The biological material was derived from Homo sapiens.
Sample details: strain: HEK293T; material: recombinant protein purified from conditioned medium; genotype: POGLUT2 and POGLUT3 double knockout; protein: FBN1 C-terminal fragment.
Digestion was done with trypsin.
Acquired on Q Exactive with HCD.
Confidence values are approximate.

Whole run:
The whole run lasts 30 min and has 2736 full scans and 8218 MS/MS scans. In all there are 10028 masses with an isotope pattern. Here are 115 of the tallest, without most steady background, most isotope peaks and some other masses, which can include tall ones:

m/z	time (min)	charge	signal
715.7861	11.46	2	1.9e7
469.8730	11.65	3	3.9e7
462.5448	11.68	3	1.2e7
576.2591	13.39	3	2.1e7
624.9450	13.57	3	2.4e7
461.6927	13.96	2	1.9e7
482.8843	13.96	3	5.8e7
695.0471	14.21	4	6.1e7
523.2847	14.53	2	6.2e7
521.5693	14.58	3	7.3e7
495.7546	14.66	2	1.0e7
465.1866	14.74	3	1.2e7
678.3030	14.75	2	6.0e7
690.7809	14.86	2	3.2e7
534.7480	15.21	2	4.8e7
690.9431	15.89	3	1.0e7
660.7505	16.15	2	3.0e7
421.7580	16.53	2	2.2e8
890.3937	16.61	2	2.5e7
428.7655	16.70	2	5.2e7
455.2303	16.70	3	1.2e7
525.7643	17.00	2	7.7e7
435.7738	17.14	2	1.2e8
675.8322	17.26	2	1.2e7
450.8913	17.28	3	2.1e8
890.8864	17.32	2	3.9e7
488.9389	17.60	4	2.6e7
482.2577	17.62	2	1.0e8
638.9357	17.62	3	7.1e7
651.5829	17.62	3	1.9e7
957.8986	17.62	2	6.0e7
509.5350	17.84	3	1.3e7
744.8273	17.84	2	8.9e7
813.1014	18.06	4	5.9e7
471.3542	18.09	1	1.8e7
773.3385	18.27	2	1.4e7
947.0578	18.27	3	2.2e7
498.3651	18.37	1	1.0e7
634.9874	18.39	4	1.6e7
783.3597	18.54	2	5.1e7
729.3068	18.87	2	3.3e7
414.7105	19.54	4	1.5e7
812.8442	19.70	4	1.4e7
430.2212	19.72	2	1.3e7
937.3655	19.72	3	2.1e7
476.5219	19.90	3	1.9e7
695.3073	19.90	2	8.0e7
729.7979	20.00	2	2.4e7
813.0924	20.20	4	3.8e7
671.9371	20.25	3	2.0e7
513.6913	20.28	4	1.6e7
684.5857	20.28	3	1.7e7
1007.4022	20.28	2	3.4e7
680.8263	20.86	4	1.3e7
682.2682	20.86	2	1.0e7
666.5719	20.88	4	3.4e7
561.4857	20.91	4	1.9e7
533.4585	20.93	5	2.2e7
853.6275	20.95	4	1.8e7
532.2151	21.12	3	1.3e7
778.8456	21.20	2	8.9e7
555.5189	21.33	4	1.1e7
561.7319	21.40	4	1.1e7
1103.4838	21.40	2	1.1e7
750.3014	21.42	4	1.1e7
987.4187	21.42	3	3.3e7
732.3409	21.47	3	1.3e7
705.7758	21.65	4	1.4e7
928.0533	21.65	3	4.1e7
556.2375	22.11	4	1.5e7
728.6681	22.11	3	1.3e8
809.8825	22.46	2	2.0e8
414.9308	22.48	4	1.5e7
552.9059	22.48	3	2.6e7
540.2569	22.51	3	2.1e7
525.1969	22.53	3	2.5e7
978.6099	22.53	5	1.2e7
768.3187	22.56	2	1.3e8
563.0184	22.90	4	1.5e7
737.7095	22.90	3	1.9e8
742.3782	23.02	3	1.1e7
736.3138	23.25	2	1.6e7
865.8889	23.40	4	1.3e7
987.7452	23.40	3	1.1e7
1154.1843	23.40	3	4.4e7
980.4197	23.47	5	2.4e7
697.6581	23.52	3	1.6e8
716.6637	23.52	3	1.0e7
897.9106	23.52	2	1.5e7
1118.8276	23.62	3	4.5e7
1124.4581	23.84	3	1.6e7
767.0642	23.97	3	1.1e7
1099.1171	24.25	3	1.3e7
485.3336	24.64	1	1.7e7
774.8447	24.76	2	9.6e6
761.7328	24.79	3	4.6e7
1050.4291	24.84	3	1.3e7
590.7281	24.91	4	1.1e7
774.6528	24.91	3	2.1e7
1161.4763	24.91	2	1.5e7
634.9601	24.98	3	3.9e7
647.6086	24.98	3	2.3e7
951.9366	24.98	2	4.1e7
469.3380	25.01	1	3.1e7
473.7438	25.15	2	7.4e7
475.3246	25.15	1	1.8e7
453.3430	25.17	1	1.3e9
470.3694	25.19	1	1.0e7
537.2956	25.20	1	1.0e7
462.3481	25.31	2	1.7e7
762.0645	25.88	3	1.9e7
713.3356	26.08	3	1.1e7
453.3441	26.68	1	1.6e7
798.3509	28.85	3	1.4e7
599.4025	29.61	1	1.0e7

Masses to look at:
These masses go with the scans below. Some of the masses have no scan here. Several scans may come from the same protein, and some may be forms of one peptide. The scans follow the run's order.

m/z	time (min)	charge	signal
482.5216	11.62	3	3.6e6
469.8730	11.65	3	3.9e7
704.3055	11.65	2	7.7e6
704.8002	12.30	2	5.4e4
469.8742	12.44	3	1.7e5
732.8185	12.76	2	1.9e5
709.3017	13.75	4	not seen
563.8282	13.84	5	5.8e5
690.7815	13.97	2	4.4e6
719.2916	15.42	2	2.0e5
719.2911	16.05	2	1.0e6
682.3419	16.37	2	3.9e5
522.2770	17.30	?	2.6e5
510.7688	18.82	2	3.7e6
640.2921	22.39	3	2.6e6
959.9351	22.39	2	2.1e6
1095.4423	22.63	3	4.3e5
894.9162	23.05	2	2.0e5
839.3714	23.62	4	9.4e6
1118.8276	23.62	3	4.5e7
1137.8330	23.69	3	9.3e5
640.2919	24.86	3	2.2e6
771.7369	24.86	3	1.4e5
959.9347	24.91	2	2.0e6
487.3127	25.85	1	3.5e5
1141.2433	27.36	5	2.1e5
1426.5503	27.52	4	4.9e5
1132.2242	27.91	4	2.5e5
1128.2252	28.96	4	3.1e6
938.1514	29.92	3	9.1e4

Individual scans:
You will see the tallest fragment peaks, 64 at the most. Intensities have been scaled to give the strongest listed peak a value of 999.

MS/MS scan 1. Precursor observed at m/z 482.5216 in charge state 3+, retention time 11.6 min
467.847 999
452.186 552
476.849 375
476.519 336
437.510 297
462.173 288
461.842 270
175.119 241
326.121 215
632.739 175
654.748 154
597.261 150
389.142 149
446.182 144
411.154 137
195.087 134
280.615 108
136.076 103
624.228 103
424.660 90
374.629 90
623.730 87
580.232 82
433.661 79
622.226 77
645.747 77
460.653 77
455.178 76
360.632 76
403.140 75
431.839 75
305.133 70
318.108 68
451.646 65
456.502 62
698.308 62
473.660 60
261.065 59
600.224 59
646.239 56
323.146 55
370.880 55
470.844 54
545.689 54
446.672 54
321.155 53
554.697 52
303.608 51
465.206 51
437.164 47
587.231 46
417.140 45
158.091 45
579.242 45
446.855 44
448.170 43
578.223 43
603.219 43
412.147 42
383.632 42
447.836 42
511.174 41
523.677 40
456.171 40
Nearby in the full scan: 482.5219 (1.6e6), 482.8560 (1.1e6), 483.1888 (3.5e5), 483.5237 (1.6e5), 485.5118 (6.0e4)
Assignment: not identified

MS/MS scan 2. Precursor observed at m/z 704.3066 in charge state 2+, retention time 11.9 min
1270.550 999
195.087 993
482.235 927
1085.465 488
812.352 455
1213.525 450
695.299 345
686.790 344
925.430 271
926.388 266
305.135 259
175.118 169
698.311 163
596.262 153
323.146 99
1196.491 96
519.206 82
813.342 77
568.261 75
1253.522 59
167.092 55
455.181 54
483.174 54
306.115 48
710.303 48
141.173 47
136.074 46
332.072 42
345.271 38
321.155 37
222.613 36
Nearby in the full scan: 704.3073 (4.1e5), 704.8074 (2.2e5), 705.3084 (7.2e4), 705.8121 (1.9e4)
Assignment: HGQC[Carbamidomethyl]INTDGSYR
Probability: 99%
Protein: Fibrillin-1 (FBN1, P35555)
Fragment assignments: 175.118 is y1 +R | 482.235 is y4 +GSY | 698.311 is y6 +TD | 812.352 is y7 +N | 925.430 is y8 +I | 1085.465 is y9 +C[Carbamidomethyl] | 1213.525 is y10 +Q | 1270.550 is y11 +G | 195.087 is b2 +HG | 323.146 is b3 +Q | 483.174 is b4 +C[Carbamidomethyl] | 596.262 is b5 +I | 710.303 is b6 +N | 926.388 is b8 +TD | 321.155 is y2-NH3 | 1196.491 is y10-NH3 | 1253.522 is y11-NH3 | 305.135 is b3-H2O | 306.115 is b3-NH3 | 455.181 is b8-NH3^2 | 167.092 is a2 | 568.261 is a5 | 695.299 is p-H2O^2 | 136.074 is imm(Y)

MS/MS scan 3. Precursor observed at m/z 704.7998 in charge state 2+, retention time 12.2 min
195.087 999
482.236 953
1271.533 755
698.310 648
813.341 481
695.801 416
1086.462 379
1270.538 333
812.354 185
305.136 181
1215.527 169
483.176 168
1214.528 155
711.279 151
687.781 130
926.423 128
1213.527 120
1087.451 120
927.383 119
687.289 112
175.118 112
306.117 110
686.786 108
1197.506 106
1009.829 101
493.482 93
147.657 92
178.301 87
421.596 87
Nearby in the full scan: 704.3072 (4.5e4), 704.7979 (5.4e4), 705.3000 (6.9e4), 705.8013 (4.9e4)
Compared with scan 2, this peptide measures about 0.99 Da heavier. Recurring here: scan 2's b2, b4, y1, y4 and y6. Moved by the same mass: that scan's b6 to 711.279, y7 to 813.341, y8 to 926.423, y9 to 1086.462, y10 to 1214.528.
Assignment: HGQC[Carbamidomethyl]IN[Deamidated]TDGSYR
Probability: 99%
Protein: Fibrillin-1 (FBN1, P35555)
Fragment assignments: 175.118 is y1 +R | 482.236 is y4 +GSY | 698.310 is y6 +TD | 813.341 is y7 +N[Deamidated] | 926.423 is y8 +I | 1086.462 is y9 +C[Carbamidomethyl] | 1214.528 is y10 +Q | 1271.533 is y11 +G | 195.087 is b2 +HG | 483.176 is b4 +QC[Carbamidomethyl] | 711.279 is b6 +IN[Deamidated] | 1197.506 is y10-NH3 | 305.136 is b3-H2O | 306.117 is b3-NH3 | 695.801 is p-H2O^2 | 1215.527 is y10+i

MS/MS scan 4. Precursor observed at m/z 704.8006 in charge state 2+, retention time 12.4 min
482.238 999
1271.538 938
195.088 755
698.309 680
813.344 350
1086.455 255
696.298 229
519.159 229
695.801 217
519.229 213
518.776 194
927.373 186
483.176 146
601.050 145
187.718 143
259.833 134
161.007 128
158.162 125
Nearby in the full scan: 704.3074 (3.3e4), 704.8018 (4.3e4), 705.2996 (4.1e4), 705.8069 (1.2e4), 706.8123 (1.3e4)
Same precursor as scan 3 and at about the same time. The peaks in common include scan 3's b2, b4, y4, y6, y7, y9 and y11.
Assignment: HGQC[Carbamidomethyl]IN[Deamidated]TDGSYR
Probability: 99%
Protein: Fibrillin-1 (FBN1, P35555)
Fragment assignments: 482.238 is y4 | 698.309 is y6 +TD | 813.344 is y7 +N[Deamidated] | 1086.455 is y9 +C[Carbamidomethyl]I | 1271.538 is y11 +GQ | 195.088 is b2 +HG | 483.176 is b4 +QC[Carbamidomethyl] | 927.373 is b8 | 695.801 is p-H2O^2 | 696.298 is p-NH3^2

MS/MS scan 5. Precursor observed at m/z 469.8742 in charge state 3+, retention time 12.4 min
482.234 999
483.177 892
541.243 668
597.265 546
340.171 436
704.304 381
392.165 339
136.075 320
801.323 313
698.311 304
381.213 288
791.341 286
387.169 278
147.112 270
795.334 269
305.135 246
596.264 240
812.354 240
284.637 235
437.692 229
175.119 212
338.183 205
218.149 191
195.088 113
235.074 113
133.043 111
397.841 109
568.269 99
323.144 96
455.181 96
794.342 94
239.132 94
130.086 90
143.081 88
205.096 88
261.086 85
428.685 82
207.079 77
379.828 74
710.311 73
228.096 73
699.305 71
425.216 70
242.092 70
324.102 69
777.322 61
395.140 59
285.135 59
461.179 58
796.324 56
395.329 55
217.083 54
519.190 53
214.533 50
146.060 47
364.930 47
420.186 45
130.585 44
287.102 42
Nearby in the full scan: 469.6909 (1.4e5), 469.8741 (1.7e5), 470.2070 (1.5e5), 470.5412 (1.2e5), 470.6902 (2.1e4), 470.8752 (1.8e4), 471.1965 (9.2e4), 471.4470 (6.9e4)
The same neutral mass as scan 2, at another charge. The peaks in common include that scan's b3, b4, b5, b6, y1, y4, y6 and y7.
Assignment: HGQC[Carbamidomethyl]INTDGSYR
Probability: 99%
Protein: Fibrillin-1 (FBN1, P35555)
Fragment assignments: 175.119 is y1 +R | 338.183 is y2 +Y | 425.216 is y3 +S | 482.234 is y4 +G | 597.265 is y5 +D | 698.311 is y6 +T | 812.354 is y7 +N | 195.088 is b2 +HG | 323.144 is b3 +Q | 483.177 is b4 +C[Carbamidomethyl] | 242.092 is b4^2 | 596.264 is b5 +I | 710.311 is b6 +N | 794.342 is y7-H2O | 795.334 is y7-NH3 | 305.135 is b3-H2O | 455.181 is b8-NH3^2 | 568.269 is a5 | 704.304 is p^2 | 217.083 is internal TD | 133.043 is imm(C(cam)) | 136.075 is imm(Y)

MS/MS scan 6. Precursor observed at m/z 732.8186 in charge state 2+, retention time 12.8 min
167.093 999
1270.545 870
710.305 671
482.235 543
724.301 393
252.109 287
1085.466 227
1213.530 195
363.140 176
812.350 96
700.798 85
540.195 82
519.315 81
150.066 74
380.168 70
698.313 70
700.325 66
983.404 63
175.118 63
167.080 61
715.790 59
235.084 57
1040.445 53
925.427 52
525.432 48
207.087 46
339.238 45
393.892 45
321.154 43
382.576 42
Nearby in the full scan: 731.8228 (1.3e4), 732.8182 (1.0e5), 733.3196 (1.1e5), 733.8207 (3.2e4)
Relative to scan 5, this peptide measures about 57.02 Da heavier. The peaks in common include scan 5's y1, y4, y6 and y7. Moved by the same mass: that scan's b2 to 252.109, b3 to 380.168, b4 to 540.195.
Assignment: [Carbamidomethyl]-HGQC[Carbamidomethyl]INTDGSYR
Probability: 55%
Close rivals: H[Carbamidomethyl]GQC[Carbamidomethyl]INTDGSYR, probability 35%
The peaks do not settle the modification site.
Protein: Fibrillin-1 (FBN1, P35555)
Fragment assignments (best match): 175.118 is y1 +R | 482.235 is y4 +GSY | 698.313 is y6 +TD | 812.350 is y7 +N | 925.427 is y8 +I | 1085.466 is y9 +C[Carbamidomethyl] | 1213.530 is y10 +Q | 1270.545 is y11 +G | 252.109 is b2 +[Carbamidomethyl]-HG | 380.168 is b3 +Q | 540.195 is b4 +C[Carbamidomethyl] | 983.404 is b8 | 321.154 is y2-NH3 | 363.140 is b3-NH3 | 167.093 is a1 | 724.301 is p-NH3^2

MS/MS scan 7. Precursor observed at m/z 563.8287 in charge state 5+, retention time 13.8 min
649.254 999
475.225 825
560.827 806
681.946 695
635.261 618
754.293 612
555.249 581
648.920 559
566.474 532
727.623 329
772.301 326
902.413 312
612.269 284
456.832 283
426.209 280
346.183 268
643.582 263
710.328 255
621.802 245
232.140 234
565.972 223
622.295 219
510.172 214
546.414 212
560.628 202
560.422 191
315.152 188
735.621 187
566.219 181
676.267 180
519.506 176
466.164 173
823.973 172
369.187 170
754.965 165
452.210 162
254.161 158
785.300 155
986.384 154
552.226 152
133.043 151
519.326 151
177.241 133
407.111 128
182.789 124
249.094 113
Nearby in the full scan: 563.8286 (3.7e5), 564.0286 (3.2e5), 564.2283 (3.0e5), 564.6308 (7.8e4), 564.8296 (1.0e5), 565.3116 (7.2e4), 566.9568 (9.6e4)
Assignment: RPDGEGC[Carbamidomethyl]VDENEC[Carbamidomethyl]QTKPGIC[Carbamidomethyl]ENGR, carrying a calcium ion in place of two protons (+37.947 Da) at an undetermined site
Probability: 90%
Protein: Fibrillin-1 (FBN1, P35555)
Fragment assignments: 232.140 is y2 +GR | 346.183 is y3 +N | 475.225 is y4 +E | 635.261 is y5 +C[Carbamidomethyl] | 902.413 is y8 +PGI | 710.328 is y12^2 | 648.920 is y16^3 | 681.946 is y17^3 +V | 754.293 is y19^3 +GC[Carbamidomethyl] | 254.161 is b2 +RP | 369.187 is b3 +D | 426.209 is b4 +G | 555.249 is b5 +E | 612.269 is b6 +G | 772.301 is b7 +C[Carbamidomethyl] | 727.623 is b19^3 | 823.973 is b21^3 +C[Carbamidomethyl]E | 621.802 is y11-NH3^2 | 560.422 is p-NH3^5 | 133.043 is imm(C(cam)) | 560.628 is p-NH3^5+i | 649.254 is y16^3+i

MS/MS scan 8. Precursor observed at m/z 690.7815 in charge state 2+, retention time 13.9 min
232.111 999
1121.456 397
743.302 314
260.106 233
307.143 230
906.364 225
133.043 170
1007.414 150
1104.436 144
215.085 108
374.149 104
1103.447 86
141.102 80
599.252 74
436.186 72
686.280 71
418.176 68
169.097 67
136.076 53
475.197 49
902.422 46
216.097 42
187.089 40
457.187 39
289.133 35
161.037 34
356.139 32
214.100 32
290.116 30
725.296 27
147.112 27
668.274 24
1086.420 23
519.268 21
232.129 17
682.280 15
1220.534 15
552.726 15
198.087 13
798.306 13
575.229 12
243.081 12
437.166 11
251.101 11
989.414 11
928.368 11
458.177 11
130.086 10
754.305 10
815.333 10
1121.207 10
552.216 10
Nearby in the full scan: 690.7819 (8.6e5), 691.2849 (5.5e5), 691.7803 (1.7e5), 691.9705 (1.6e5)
Assignment: C[Carbamidomethyl]VNTYGSYEC[Carbamidomethyl]K
Probability: 99%
Protein: Fibrillin-1 (FBN1, P35555)
Fragment assignments: 147.112 is y1 +K | 307.143 is y2 +C[Carbamidomethyl] | 436.186 is y3 +E | 599.252 is y4 +Y | 686.280 is y5 +S | 743.302 is y6 +G | 906.364 is y7 +Y | 1007.414 is y8 +T | 1121.456 is y9 +N | 1220.534 is y10 +V | 260.106 is b2 +C[Carbamidomethyl]V | 374.149 is b3 +N | 475.197 is b4 +T | 130.086 is y1-NH3 | 289.133 is y2-H2O | 290.116 is y2-NH3 | 418.176 is y3-H2O | 668.274 is y5-H2O | 725.296 is y6-H2O | 1103.447 is y9-H2O | 1104.436 is y9-NH3 | 356.139 is b3-H2O | 457.187 is b4-H2O | 133.043 is a1 | 232.111 is a2 | 198.087 is internal NT-H2O | 216.097 is internal NT | 251.101 is internal SY | 437.166 is internal GSYE | 136.076 is imm(Y)

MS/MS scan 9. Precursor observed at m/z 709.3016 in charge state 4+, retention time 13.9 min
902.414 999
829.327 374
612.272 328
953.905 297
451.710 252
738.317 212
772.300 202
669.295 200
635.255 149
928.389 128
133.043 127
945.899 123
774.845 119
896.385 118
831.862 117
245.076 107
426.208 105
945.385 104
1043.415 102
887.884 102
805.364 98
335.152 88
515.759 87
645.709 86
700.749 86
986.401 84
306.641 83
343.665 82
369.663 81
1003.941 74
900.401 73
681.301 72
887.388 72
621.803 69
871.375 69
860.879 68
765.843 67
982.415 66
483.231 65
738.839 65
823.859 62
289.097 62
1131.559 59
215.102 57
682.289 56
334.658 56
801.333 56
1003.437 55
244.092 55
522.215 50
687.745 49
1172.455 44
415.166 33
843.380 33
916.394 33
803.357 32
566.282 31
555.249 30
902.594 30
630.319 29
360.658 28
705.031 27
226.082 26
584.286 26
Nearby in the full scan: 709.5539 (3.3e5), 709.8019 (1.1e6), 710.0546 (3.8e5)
Assignment: [Carbamidomethyl]-RPDGEGC[Carbamidomethyl]VDENEC[Carbamidomethyl]QTKPGIC[Carbamidomethyl]ENGR
Probability: 65%
Close rivals: RPD[Carbamidomethyl]GEGC[Carbamidomethyl]VDENEC[Carbamidomethyl]QTKPGIC[Carbamidomethyl]ENGR, probability 5%
The peaks do not settle the modification site.
Protein: Fibrillin-1 (FBN1, P35555), if the peptide is right
Fragment assignments (best match): 635.255 is y5 | 805.364 is y7 +GI | 902.414 is y8 +P | 451.710 is y8^2 | 515.759 is y9^2 +K | 1131.559 is y10 +T | 566.282 is y10^2 | 630.319 is y11^2 +Q | 774.845 is y13^2 +EC[Carbamidomethyl] | 831.862 is y14^2 +N | 896.385 is y15^2 +E | 953.905 is y16^2 +D | 1003.437 is y17^2 +V | 426.208 is b3 +[Carbamidomethyl]-RPD | 483.231 is b4 +G | 612.272 is b5 +E | 306.641 is b5^2 | 669.295 is b6 +G | 335.152 is b6^2 | 829.327 is b7 +C[Carbamidomethyl] | 415.166 is b7^2 | 928.389 is b8 +V | 1043.415 is b9 +D | 522.215 is b9^2 | 1172.455 is b10 +E | 621.803 is y11-NH3^2 | 765.843 is y13-H2O^2 | 887.388 is y15-H2O^2 | 887.884 is y15-NH3^2 | 945.385 is y16-NH3^2 | 801.333 is a7 | 900.401 is a8 | 215.102 is internal VD | 226.082 is internal EN-H2O | 244.092 is internal EN | 245.076 is internal DE | 289.097 is internal C[Carbamidomethyl]Q | 133.043 is imm(C(cam)) | 1003.941 is y17^2+i

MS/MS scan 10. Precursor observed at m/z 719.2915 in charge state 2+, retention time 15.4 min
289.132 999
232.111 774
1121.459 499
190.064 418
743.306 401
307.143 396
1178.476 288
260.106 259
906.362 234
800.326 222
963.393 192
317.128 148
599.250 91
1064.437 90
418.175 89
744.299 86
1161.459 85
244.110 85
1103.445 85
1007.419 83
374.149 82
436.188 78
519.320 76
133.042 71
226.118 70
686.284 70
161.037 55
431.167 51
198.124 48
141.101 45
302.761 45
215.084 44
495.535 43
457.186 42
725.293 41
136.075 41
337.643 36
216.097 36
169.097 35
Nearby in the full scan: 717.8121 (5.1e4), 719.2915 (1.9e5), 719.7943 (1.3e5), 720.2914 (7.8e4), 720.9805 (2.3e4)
Assignment: none found

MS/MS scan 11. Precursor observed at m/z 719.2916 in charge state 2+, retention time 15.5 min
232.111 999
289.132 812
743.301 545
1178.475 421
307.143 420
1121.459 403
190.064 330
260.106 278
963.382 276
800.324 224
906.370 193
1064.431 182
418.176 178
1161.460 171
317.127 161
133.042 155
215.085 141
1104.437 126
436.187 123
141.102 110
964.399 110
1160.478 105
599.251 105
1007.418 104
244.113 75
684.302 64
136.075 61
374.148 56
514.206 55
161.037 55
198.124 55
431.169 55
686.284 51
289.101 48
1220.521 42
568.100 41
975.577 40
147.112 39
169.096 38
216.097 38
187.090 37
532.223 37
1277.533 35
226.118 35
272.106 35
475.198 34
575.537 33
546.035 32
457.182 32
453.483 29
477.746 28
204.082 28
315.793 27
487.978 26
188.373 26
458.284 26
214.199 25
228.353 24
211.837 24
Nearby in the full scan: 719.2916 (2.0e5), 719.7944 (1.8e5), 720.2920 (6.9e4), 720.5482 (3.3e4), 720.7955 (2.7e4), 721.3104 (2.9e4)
Compared with scan 8, the neutral mass is about 57.02 Da heavier. Shared peaks include that scan's y3, y4, y5, y6, y7, y8, y9 and y10. Moved by the same mass: scan 8's b2 to 317.127, b3 to 431.169, b4 to 532.223.
Assignment: [Carbamidomethyl]-C[Carbamidomethyl]VNTYGSYEC[Carbamidomethyl]K
Probability: 55%
Protein: Fibrillin-1 (FBN1, P35555), if the peptide is right
Fragment assignments: 147.112 is y1 +K | 307.143 is y2 +C[Carbamidomethyl] | 436.187 is y3 +E | 599.251 is y4 +Y | 686.284 is y5 +S | 743.301 is y6 +G | 906.370 is y7 +Y | 1007.418 is y8 +T | 1121.459 is y9 +N | 1220.521 is y10 +V | 317.127 is b2 +[Carbamidomethyl]-C[Carbamidomethyl]V | 431.169 is b3 +N | 532.223 is b4 +T | 418.176 is y3-H2O | 1104.437 is y9-NH3 | 514.206 is b4-H2O | 190.064 is a1 | 289.132 is a2 | 216.097 is internal NT | 133.042 is imm(C(cam)) | 136.075 is imm(Y)

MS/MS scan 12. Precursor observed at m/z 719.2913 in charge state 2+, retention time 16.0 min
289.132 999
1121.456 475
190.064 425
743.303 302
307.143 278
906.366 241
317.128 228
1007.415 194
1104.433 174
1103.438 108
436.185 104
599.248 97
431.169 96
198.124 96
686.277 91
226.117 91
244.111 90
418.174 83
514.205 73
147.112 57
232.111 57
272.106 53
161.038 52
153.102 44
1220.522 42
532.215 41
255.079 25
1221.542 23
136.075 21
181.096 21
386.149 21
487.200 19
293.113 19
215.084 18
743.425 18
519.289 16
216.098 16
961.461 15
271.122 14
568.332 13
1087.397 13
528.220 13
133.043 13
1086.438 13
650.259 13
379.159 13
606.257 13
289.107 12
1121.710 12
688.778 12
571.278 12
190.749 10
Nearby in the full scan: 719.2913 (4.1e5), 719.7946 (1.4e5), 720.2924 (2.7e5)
Against scan 8, the neutral mass is about 57.02 Da heavier. Recurring here: that scan's y3, y4, y5, y6, y7, y8, y9 and y10. Shifted by that mass: that scan's b2 to 317.128, b3 to 431.169, b4 to 532.215.
Assignment: [Carbamidomethyl]-C[Carbamidomethyl]VNTYGSYEC[Carbamidomethyl]K
Probability: 75%
Protein: Fibrillin-1 (FBN1, P35555), if the peptide is right
Fragment assignments: 147.112 is y1 +K | 307.143 is y2 +C[Carbamidomethyl] | 436.185 is y3 +E | 599.248 is y4 +Y | 686.277 is y5 +S | 743.303 is y6 +G | 906.366 is y7 +Y | 1007.415 is y8 +T | 1121.456 is y9 +N | 1220.522 is y10 +V | 317.128 is b2 +[Carbamidomethyl]-C[Carbamidomethyl]V | 431.169 is b3 +N | 532.215 is b4 +T | 418.174 is y3-H2O | 1103.438 is y9-H2O | 1104.433 is y9-NH3 | 514.205 is b4-H2O | 190.064 is a1 | 289.132 is a2 | 216.098 is internal NT | 293.113 is internal YE | 379.159 is internal NTY | 133.043 is imm(C(cam)) | 136.075 is imm(Y)

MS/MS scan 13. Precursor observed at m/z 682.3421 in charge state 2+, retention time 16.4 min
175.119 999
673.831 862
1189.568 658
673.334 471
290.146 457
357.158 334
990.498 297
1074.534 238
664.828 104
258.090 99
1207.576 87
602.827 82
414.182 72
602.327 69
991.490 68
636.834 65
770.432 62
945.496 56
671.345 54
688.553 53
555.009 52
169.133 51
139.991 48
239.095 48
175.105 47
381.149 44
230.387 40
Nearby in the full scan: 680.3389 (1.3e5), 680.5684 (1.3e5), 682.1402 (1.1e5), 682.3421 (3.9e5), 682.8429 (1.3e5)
Assignment: C[Carbamidomethyl]PVGYVLREDR
Probability: 99%
Protein: Fibrillin-1 (FBN1, P35555)
Fragment assignments: 175.119 is y1 +R | 290.146 is y2 +D | 602.327 is y10^2 | 258.090 is b2 +C[Carbamidomethyl]P | 357.158 is b3 +V | 414.182 is b4 +G | 945.496 is b8 | 1074.534 is b9 +E | 1189.568 is b10 +D | 671.345 is y5-NH3 | 990.498 is y8-NH3 | 673.334 is p-H2O^2 | 673.831 is p-NH3^2 | 602.827 is y10^2+i

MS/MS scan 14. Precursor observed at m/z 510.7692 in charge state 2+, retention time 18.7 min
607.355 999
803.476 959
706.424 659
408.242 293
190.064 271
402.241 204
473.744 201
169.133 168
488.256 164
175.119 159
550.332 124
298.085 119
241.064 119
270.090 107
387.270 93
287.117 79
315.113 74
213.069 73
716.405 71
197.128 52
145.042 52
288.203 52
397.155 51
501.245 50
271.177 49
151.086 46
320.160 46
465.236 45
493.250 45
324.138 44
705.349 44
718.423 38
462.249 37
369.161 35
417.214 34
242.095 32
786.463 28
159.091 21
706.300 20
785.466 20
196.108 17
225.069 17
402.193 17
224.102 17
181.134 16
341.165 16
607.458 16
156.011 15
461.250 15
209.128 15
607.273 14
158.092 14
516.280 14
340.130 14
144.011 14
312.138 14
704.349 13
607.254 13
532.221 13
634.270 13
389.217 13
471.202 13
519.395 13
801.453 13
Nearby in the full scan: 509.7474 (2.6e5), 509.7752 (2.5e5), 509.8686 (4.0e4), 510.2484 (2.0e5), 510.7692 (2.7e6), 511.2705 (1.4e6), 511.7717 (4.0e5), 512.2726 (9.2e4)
Assignment: [Carbamidomethyl]-C[Carbamidomethyl]PVGYVLR
Probability: 90%
Protein: Fibrillin-1 (FBN1, P35555)
Fragment assignments: 175.119 is y1 +R | 288.203 is y2 +L | 387.270 is y3 +V | 550.332 is y4 +Y | 607.355 is y5 +G | 706.424 is y6 +V | 803.476 is y7 +P | 402.241 is y7^2 | 315.113 is b2 +[Carbamidomethyl]-C[Carbamidomethyl]P | 471.202 is b4 +VG | 634.270 is b5 +Y | 158.092 is y1-NH3 | 271.177 is y2-NH3 | 190.064 is a1 | 287.117 is a2 | 169.133 is internal PV-CO | 197.128 is internal PV | 320.160 is internal VGY | 417.214 is internal PVGY | 516.280 is internal PVGYV

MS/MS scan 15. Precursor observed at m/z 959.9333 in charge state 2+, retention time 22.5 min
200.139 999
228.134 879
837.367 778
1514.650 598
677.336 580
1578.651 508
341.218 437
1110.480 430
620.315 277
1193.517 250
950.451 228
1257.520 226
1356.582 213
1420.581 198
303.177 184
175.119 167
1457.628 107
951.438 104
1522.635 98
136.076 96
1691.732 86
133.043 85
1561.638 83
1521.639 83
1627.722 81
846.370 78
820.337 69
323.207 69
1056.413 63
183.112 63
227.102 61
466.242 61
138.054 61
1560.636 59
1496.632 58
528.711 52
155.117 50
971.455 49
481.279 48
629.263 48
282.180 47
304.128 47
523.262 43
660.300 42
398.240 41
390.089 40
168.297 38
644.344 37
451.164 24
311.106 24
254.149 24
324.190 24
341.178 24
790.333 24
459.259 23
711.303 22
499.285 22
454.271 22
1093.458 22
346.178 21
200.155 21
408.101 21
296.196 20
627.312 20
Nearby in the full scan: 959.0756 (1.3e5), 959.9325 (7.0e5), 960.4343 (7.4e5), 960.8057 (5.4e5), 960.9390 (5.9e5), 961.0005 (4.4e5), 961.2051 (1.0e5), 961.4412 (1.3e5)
Assignment: NLIGTYM[Oxidation]C[Carbamidomethyl]IC[Carbamidomethyl]GPGYQR
Probability: 99%
Protein: Fibrillin-1 (FBN1, P35555)
Fragment assignments: 175.119 is y1 +R | 303.177 is y2 +Q | 466.242 is y3 +Y | 523.262 is y4 +G | 620.315 is y5 +P | 677.336 is y6 +G | 837.367 is y7 +C[Carbamidomethyl] | 950.451 is y8 +I | 1110.480 is y9 +C[Carbamidomethyl] | 1257.520 is y10 +M[Oxidation] | 629.263 is y10^2 | 1420.581 is y11 +Y | 1521.639 is y12 +T | 1578.651 is y13 +G | 1691.732 is y14 +I | 846.370 is y14^2 | 228.134 is b2 +NL | 341.218 is b3 +I | 398.240 is b4 +G | 499.285 is b5 +T | 820.337 is y7-NH3 | 1093.458 is y9-NH3 | 1193.517 is y10-CH4SO | 1356.582 is y11-CH4SO | 1457.628 is y12-CH4SO | 1514.650 is y13-CH4SO | 1560.636 is y13-H2O | 323.207 is b3-H2O | 324.190 is b3-NH3 | 481.279 is b5-H2O | 644.344 is b6-H2O | 200.139 is a2 | 311.106 is internal YM[Oxidation] | 133.043 is imm(C(cam)) | 136.076 is imm(Y) | 1522.635 is y12+i | 1561.638 is y13-H2O+i

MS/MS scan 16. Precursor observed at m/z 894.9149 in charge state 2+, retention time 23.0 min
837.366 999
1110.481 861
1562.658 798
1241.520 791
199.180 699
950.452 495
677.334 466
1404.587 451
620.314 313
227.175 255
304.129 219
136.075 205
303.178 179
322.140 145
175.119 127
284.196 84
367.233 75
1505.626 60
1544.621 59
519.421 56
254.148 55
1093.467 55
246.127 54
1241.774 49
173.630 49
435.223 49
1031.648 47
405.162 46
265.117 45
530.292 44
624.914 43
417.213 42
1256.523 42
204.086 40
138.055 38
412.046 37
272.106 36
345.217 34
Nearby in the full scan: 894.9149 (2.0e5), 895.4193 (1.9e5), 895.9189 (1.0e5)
Relative to scan 15, this peptide measures about 130.04 Da lighter. Recurring here: scan 15's y1, y2, y5, y6, y7, y8 and y9.
Assignment: LIGTYMC[Carbamidomethyl]IC[Carbamidomethyl]GPGYQR
Probability: 99%
Protein: Fibrillin-1 (FBN1, P35555)
Fragment assignments: 175.119 is y1 +R | 303.178 is y2 +Q | 620.314 is y5 +PGY | 677.334 is y6 +G | 837.366 is y7 +C[Carbamidomethyl] | 950.452 is y8 +I | 1110.481 is y9 +C[Carbamidomethyl] | 1241.520 is y10 +M | 1404.587 is y11 +Y | 1505.626 is y12 +T | 1562.658 is y13 +G | 227.175 is b2 +LI | 284.196 is b3 +G | 1093.467 is y9-NH3 | 367.233 is b4-H2O | 530.292 is b5-H2O | 199.180 is a2 | 265.117 is internal TY | 304.129 is internal GTY-H2O | 322.140 is internal GTY | 405.162 is internal MC[Carbamidomethyl]I | 435.223 is internal IGTY | 136.075 is imm(Y)

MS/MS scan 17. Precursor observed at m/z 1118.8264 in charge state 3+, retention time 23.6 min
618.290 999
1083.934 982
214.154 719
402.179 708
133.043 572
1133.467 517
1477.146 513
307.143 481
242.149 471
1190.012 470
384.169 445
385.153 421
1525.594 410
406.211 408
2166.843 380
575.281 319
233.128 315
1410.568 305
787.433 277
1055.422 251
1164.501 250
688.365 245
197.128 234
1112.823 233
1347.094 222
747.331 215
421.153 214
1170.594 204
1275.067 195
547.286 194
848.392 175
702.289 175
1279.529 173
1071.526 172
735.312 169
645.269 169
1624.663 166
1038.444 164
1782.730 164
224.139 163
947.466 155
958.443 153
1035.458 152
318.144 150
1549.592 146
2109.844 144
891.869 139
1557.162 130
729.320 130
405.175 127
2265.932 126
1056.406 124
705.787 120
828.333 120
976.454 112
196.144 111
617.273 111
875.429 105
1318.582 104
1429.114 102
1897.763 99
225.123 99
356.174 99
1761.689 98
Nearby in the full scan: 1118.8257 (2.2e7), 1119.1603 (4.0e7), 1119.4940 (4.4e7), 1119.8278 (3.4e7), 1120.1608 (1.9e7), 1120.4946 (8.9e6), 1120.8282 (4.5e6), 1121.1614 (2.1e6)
Assignment: QIC[Carbamidomethyl]PYGSGIIVGPDDSAVDMDEC[Carbamidomethyl]KEPDVC[Carbamidomethyl]K
Probability: 99%
Protein: Fibrillin-1 (FBN1, P35555)
Fragment assignments: 307.143 is y2 +C[Carbamidomethyl]K | 406.211 is y3 +V | 618.290 is y5 +PD | 747.331 is y6 +E | 875.429 is y7 +K | 1035.458 is y8 +C[Carbamidomethyl] | 1164.501 is y9 +E | 1279.529 is y10 +D | 1410.568 is y11 +M | 705.787 is y11^2 | 1525.594 is y12 +D | 1624.663 is y13 +V | 1782.730 is y15 +SA | 891.869 is y15^2 | 1897.763 is y16 +D | 2109.844 is y18 +PD | 1055.422 is y18^2 | 2166.843 is y19 +G | 1083.934 is y19^2 | 2265.932 is y20 +V | 1133.467 is y20^2 | 1190.012 is y21^2 +I | 1275.067 is y23^2 +GI | 1318.582 is y24^2 +S | 1347.094 is y25^2 +G | 1477.146 is y27^2 +PY | 1557.162 is y28^2 +C[Carbamidomethyl] | 1038.444 is y28^3 | 242.149 is b2 +QI | 402.179 is b3 +C[Carbamidomethyl] | 976.454 is b9 | 729.320 is y6-H2O | 224.139 is b2-H2O | 225.123 is b2-NH3 | 384.169 is b3-H2O | 385.153 is b3-NH3 | 645.269 is b5-NH3 | 702.289 is b6-NH3 | 958.443 is b9-H2O | 1071.526 is b10-H2O | 1170.594 is b11-H2O | 214.154 is a2 | 1112.823 is p-H2O^3 | 318.144 is internal PYG | 405.175 is internal PYGS | 421.153 is internal C[Carbamidomethyl]PY | 575.281 is internal PYGSGI | 133.043 is imm(C(cam))

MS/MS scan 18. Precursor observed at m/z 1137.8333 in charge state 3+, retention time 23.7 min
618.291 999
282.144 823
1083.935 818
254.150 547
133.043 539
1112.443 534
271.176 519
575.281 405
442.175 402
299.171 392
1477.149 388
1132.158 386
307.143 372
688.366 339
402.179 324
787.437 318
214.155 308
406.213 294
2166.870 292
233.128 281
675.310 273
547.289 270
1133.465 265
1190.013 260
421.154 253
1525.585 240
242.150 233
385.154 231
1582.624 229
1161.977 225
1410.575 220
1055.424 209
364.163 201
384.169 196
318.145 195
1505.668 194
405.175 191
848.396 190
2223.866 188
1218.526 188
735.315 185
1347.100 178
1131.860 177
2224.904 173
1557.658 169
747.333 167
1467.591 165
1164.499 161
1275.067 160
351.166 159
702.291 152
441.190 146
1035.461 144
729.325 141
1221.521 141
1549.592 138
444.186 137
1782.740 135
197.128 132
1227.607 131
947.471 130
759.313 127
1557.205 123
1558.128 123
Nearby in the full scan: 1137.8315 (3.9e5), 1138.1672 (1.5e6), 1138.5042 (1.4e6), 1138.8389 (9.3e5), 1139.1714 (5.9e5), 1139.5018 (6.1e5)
Assignment: [Carbamidomethyl]-QIC[Carbamidomethyl]PYGSGIIVGPDDSAVDMDEC[Carbamidomethyl]KEPDVC[Carbamidomethyl]K
Probability: 20%
Close rivals: QIC[Carbamidomethyl]PYGSGIIVGPD[Carbamidomethyl]DSAVDMDEC[Carbamidomethyl]KEPDVC[Carbamidomethyl]K, probability 10%; QIC[Carbamidomethyl]PYGSGIIVGPDD[Carbamidomethyl]SAVDMDEC[Carbamidomethyl]KEPDVC[Carbamidomethyl]K, probability 10%; QIC[Carbamidomethyl]PYGSGIIVGPDDSAVDM[Carbamidomethyl]DEC[Carbamidomethyl]KEPDVC[Carbamidomethyl]K, probability 5%
The peaks do not settle the modification site.
Protein: Fibrillin-1 (FBN1, P35555), if the peptide is right
Fragment assignments (best match): 307.143 is y2 +C[Carbamidomethyl]K | 406.213 is y3 +V | 618.291 is y5 +PD | 747.333 is y6 +E | 1035.461 is y8 +C[Carbamidomethyl]K | 1164.499 is y9 +E | 1410.575 is y11 +MD | 1525.585 is y12 +D | 1782.740 is y15 +SAV | 1055.424 is y18^2 +PDD | 2166.870 is y19 +G | 1083.935 is y19^2 | 1133.465 is y20^2 +V | 1190.013 is y21^2 +I | 1275.067 is y23^2 +GI | 1347.100 is y25^2 +GS | 1477.149 is y27^2 +PY | 299.171 is b2 +[Carbamidomethyl]-QI | 729.325 is y6-H2O | 282.144 is b2-NH3 | 441.190 is b3-H2O | 442.175 is b3-NH3 | 702.291 is b5-NH3 | 759.313 is b6-NH3 | 1227.607 is b11-H2O | 271.176 is a2 | 1132.158 is p-NH3^3 | 254.150 is internal VGP | 318.145 is internal PYG | 405.175 is internal PYGS | 421.154 is internal C[Carbamidomethyl]PY | 575.281 is internal PYGSGI | 133.043 is imm(C(cam))

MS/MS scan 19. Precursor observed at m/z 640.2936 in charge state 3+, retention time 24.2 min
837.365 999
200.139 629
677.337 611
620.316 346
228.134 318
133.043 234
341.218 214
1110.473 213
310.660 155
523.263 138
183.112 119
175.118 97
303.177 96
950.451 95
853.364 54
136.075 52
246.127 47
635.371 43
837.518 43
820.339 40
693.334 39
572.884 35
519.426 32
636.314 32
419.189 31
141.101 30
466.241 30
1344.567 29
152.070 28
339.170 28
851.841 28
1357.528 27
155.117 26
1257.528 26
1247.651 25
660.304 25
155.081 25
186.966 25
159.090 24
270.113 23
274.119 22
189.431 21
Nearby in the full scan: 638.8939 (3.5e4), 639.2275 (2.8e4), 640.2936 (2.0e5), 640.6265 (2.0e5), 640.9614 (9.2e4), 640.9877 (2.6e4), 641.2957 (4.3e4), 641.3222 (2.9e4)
The same neutral mass as scan 15, at another charge, but 2 min later. Shared peaks include that scan's y3, y4, y5, y6, y7, y8, y9 and y10.
Assignment: NLIGTYM[Oxidation]C[Carbamidomethyl]IC[Carbamidomethyl]GPGYQR
Probability: 99%
Protein: Fibrillin-1 (FBN1, P35555)
Fragment assignments: 175.118 is y1 +R | 303.177 is y2 +Q | 466.241 is y3 +Y | 523.263 is y4 +G | 620.316 is y5 +P | 310.660 is y5^2 | 677.337 is y6 +G | 339.170 is y6^2 | 837.365 is y7 +C[Carbamidomethyl] | 419.189 is y7^2 | 950.451 is y8 +I | 1110.473 is y9 +C[Carbamidomethyl] | 1257.528 is y10 +M[Oxidation] | 228.134 is b2 +NL | 341.218 is b3 +I | 660.304 is y6-NH3 | 820.339 is y7-NH3 | 200.139 is a2 | 155.081 is internal GP | 246.127 is internal C[Carbamidomethyl]I-CO | 274.119 is internal C[Carbamidomethyl]I | 133.043 is imm(C(cam)) | 136.075 is imm(Y)

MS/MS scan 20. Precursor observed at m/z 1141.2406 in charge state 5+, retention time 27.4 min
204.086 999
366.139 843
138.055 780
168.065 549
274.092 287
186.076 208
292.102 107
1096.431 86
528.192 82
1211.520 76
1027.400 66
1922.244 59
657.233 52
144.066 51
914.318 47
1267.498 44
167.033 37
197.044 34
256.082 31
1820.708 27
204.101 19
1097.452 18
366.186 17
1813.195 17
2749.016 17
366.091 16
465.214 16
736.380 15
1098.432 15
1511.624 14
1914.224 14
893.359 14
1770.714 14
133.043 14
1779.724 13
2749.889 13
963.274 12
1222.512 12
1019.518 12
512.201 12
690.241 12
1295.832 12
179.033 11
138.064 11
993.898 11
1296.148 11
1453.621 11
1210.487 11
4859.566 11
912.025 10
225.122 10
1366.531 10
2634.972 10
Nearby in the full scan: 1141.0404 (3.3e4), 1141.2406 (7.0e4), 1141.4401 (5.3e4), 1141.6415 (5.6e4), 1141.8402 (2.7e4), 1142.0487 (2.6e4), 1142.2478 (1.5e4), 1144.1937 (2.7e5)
Assignment: no reliable match

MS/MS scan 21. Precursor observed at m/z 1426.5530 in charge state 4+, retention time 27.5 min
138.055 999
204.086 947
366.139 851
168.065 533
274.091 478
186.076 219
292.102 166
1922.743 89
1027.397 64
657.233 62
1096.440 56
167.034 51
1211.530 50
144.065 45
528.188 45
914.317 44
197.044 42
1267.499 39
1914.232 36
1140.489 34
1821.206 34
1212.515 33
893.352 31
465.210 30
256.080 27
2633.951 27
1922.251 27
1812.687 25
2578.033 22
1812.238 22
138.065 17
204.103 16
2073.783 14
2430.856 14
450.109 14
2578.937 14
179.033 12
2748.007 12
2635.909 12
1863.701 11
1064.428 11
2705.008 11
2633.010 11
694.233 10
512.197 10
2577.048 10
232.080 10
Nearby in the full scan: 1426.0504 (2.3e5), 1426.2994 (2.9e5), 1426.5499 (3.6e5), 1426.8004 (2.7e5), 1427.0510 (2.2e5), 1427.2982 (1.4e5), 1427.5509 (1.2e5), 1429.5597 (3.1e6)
Assignment: no peptide assigned

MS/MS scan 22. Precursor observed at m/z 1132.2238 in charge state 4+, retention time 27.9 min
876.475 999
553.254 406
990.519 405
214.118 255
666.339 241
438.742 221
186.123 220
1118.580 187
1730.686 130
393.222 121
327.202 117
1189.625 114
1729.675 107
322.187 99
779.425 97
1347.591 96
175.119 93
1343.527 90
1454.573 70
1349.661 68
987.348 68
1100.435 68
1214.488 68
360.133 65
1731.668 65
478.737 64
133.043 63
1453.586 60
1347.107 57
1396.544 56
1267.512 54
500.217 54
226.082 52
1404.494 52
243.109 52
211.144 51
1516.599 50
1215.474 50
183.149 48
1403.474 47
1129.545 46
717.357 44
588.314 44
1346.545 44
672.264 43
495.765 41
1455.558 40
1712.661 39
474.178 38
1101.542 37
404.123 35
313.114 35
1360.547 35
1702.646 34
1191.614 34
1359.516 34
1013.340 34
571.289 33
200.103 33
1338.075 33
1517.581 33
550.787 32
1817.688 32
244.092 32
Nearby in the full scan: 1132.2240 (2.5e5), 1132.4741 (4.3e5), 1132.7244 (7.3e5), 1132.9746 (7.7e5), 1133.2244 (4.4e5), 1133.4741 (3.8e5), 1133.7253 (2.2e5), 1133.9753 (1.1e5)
Assignment: none found

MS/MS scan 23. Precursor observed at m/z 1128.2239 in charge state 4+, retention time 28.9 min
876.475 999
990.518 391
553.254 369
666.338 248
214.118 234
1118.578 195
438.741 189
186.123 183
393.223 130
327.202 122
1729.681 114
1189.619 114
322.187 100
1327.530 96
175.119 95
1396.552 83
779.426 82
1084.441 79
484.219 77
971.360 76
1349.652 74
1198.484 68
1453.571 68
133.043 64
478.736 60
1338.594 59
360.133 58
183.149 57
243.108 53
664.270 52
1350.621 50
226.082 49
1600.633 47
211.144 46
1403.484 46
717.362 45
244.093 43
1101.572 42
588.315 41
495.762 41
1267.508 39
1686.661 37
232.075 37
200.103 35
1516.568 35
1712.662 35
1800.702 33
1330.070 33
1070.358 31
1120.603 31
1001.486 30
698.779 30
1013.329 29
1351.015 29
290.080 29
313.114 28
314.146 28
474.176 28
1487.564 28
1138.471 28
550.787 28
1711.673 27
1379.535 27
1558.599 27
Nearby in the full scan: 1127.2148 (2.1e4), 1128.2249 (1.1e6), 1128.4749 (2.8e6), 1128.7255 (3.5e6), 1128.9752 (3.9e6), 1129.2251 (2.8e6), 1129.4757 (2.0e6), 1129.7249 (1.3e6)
Assignment: unidentified

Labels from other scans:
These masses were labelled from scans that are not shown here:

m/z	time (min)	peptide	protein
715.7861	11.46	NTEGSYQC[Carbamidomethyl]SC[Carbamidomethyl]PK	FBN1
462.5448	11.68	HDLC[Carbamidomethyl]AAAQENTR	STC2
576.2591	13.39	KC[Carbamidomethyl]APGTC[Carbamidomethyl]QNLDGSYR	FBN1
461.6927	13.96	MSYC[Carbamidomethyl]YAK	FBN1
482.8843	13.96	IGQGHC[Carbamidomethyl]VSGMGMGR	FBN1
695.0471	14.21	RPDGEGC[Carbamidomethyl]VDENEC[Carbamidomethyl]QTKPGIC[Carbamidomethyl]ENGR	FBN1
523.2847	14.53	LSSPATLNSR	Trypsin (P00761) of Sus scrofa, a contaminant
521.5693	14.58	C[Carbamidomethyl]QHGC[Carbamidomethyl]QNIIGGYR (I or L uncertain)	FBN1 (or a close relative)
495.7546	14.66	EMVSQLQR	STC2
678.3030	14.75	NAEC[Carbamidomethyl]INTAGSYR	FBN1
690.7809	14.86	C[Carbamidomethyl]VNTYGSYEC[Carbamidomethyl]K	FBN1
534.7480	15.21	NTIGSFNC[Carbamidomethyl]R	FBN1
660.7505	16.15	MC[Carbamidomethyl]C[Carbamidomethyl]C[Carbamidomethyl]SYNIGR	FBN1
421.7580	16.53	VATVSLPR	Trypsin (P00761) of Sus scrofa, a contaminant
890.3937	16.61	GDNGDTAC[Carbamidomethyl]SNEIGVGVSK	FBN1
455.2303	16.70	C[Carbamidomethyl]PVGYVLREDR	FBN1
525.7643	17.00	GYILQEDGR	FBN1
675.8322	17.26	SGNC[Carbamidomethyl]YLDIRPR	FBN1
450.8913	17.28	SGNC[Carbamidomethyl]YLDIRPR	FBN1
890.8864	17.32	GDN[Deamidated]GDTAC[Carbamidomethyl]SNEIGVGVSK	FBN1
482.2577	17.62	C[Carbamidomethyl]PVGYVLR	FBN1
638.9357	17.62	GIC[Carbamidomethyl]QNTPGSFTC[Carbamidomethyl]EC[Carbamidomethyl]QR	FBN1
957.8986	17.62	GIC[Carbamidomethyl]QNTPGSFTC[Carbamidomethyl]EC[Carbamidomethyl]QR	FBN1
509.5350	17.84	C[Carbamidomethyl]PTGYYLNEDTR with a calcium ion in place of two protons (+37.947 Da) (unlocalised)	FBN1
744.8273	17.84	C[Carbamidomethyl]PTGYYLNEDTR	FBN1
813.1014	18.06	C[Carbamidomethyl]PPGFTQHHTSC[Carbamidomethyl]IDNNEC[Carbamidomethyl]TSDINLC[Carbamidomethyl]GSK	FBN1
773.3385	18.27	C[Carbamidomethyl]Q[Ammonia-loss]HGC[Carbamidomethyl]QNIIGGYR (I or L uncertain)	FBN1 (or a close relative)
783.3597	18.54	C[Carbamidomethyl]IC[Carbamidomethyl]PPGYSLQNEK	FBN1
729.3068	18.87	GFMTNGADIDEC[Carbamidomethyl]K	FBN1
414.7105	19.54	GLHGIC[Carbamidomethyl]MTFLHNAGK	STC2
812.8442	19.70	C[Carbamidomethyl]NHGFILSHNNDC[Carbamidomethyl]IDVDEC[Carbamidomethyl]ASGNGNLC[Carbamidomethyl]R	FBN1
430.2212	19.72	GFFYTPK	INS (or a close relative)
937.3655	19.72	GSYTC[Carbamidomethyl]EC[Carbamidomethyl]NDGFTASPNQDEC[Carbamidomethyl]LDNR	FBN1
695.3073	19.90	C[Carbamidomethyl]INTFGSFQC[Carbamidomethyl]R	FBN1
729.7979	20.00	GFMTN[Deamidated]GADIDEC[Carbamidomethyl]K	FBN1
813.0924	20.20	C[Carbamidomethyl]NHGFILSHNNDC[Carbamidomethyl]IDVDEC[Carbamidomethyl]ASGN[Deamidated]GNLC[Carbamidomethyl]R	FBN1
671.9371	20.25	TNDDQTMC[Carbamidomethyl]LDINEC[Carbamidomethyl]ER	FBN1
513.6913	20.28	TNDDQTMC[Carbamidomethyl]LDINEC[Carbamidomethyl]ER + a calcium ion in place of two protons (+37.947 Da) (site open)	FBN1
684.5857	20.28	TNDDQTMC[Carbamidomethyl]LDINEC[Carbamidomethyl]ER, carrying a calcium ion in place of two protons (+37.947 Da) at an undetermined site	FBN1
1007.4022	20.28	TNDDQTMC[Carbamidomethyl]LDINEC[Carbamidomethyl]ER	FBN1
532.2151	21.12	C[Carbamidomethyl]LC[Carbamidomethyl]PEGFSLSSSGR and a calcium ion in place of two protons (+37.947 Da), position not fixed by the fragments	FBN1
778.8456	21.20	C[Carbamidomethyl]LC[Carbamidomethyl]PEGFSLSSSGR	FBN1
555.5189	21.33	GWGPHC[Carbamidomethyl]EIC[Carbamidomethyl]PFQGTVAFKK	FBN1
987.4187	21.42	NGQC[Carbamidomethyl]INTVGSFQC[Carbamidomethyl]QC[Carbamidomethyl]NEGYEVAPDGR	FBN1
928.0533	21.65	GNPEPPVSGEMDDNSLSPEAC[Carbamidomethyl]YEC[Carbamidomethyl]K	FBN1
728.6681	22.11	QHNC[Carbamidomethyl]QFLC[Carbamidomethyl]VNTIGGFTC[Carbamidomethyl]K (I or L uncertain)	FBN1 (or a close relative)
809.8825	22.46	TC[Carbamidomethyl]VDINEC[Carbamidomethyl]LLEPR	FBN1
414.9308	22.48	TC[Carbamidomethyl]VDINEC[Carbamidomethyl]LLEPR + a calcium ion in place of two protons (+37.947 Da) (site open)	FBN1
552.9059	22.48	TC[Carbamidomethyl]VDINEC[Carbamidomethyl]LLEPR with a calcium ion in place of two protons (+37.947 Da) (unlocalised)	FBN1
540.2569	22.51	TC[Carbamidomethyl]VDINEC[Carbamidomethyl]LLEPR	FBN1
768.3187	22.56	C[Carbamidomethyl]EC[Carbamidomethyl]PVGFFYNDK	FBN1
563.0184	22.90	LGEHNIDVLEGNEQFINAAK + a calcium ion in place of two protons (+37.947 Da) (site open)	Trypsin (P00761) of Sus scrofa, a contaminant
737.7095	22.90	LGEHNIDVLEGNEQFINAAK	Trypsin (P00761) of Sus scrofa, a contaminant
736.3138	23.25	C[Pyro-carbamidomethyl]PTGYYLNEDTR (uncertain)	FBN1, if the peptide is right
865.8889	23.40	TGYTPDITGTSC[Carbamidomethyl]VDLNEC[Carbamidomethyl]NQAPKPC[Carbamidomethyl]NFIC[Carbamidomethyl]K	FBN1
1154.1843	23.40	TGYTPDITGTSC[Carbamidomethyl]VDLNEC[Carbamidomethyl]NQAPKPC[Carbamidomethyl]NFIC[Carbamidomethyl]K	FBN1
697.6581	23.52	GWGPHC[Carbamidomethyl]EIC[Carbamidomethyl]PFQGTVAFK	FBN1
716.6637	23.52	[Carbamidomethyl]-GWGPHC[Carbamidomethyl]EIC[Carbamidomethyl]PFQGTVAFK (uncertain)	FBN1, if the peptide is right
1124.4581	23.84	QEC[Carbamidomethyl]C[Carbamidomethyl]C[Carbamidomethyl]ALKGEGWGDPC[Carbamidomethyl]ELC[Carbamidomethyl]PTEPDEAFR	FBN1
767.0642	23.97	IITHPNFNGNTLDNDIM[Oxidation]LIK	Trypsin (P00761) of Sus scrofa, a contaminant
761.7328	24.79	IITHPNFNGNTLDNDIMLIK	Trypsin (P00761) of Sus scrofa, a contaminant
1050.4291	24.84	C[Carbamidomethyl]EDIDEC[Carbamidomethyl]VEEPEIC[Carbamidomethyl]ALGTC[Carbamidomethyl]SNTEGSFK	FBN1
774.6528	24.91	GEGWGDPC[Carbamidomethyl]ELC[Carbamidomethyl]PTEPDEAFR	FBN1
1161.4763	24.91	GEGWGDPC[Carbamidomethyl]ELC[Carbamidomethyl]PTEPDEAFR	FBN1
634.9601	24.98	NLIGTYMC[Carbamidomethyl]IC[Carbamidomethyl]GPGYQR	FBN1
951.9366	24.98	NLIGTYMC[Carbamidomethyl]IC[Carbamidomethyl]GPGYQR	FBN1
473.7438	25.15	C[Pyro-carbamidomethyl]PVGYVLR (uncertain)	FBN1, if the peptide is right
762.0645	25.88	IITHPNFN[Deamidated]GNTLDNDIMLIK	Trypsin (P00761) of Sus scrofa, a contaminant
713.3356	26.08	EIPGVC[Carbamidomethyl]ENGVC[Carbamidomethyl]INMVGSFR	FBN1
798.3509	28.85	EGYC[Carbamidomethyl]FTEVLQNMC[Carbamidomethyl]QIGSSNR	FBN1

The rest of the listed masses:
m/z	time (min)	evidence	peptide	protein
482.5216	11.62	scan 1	unknown	-
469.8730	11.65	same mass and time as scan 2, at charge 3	HGQC[Carbamidomethyl]INTDGSYR	FBN1
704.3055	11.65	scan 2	HGQC[Carbamidomethyl]INTDGSYR	FBN1
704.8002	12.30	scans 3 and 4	HGQC[Carbamidomethyl]IN[Deamidated]TDGSYR	FBN1
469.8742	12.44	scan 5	HGQC[Carbamidomethyl]INTDGSYR	FBN1
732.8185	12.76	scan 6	[Carbamidomethyl]-HGQC[Carbamidomethyl]INTDGSYR (site uncertain)	FBN1
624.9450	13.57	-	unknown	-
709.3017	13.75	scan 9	[Carbamidomethyl]-RPDGEGC[Carbamidomethyl]VDENEC[Carbamidomethyl]QTKPGIC[Carbamidomethyl]ENGR (uncertain)	FBN1, if the peptide is right
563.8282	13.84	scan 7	RPDGEGC[Carbamidomethyl]VDENEC[Carbamidomethyl]QTKPGIC[Carbamidomethyl]ENGR with a calcium ion in place of two protons (+37.947 Da); the site is not settled	FBN1
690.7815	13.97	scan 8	C[Carbamidomethyl]VNTYGSYEC[Carbamidomethyl]K	FBN1
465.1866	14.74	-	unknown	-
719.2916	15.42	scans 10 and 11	[Carbamidomethyl]-C[Carbamidomethyl]VNTYGSYEC[Carbamidomethyl]K (uncertain)	FBN1, if the peptide is right
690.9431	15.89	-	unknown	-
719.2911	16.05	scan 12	[Carbamidomethyl]-C[Carbamidomethyl]VNTYGSYEC[Carbamidomethyl]K (uncertain)	FBN1, if the peptide is right
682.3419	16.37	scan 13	C[Carbamidomethyl]PVGYVLREDR	FBN1
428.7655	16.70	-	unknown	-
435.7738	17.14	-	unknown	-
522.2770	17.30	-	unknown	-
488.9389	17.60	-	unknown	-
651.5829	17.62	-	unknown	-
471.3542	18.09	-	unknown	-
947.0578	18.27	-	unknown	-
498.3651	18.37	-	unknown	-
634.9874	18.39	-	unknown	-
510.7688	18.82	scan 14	[Carbamidomethyl]-C[Carbamidomethyl]PVGYVLR	FBN1
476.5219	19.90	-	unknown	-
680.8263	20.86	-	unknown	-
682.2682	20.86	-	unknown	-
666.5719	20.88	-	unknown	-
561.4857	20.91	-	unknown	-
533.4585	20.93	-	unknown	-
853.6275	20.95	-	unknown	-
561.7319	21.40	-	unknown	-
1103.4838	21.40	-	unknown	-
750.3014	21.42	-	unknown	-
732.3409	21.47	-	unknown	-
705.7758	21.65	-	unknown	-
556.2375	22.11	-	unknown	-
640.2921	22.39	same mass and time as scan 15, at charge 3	NLIGTYM[Oxidation]C[Carbamidomethyl]IC[Carbamidomethyl]GPGYQR	FBN1
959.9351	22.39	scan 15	NLIGTYM[Oxidation]C[Carbamidomethyl]IC[Carbamidomethyl]GPGYQR	FBN1
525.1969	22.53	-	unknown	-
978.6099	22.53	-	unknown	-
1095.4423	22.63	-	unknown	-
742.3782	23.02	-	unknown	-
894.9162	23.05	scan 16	LIGTYMC[Carbamidomethyl]IC[Carbamidomethyl]GPGYQR	FBN1
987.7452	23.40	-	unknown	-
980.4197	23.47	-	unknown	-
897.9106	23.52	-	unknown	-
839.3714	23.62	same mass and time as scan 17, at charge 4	QIC[Carbamidomethyl]PYGSGIIVGPDDSAVDMDEC[Carbamidomethyl]KEPDVC[Carbamidomethyl]K	FBN1
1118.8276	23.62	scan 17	QIC[Carbamidomethyl]PYGSGIIVGPDDSAVDMDEC[Carbamidomethyl]KEPDVC[Carbamidomethyl]K	FBN1
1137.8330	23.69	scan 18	[Carbamidomethyl]-QIC[Carbamidomethyl]PYGSGIIVGPDDSAVDMDEC[Carbamidomethyl]KEPDVC[Carbamidomethyl]K (only a guess)	FBN1, if the peptide is right
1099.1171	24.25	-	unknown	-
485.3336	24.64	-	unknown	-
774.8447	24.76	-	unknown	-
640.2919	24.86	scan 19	NLIGTYM[Oxidation]C[Carbamidomethyl]IC[Carbamidomethyl]GPGYQR	FBN1
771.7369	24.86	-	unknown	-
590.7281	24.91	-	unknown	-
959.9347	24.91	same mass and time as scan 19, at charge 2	NLIGTYM[Oxidation]C[Carbamidomethyl]IC[Carbamidomethyl]GPGYQR	FBN1
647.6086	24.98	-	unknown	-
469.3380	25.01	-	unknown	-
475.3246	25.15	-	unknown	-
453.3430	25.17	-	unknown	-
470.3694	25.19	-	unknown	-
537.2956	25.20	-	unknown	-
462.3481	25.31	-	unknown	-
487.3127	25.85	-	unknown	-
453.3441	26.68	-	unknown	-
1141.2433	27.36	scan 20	unknown	-
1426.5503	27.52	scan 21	unknown	-
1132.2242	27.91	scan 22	unknown	-
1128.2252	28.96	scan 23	unknown	-
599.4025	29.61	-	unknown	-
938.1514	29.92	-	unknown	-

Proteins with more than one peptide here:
- Scans 2, 3, 4, 5, 6, 7, 8, 13, 14, 15, 16, 17 and 19: 8 peptides of Fibrillin-1 (FBN1, P35555). These scans cover residues 2109-2150, 2221-2242 and 2267-2306 of its 2871 residues. Scans 9, 11, 12 and 18 may belong here too.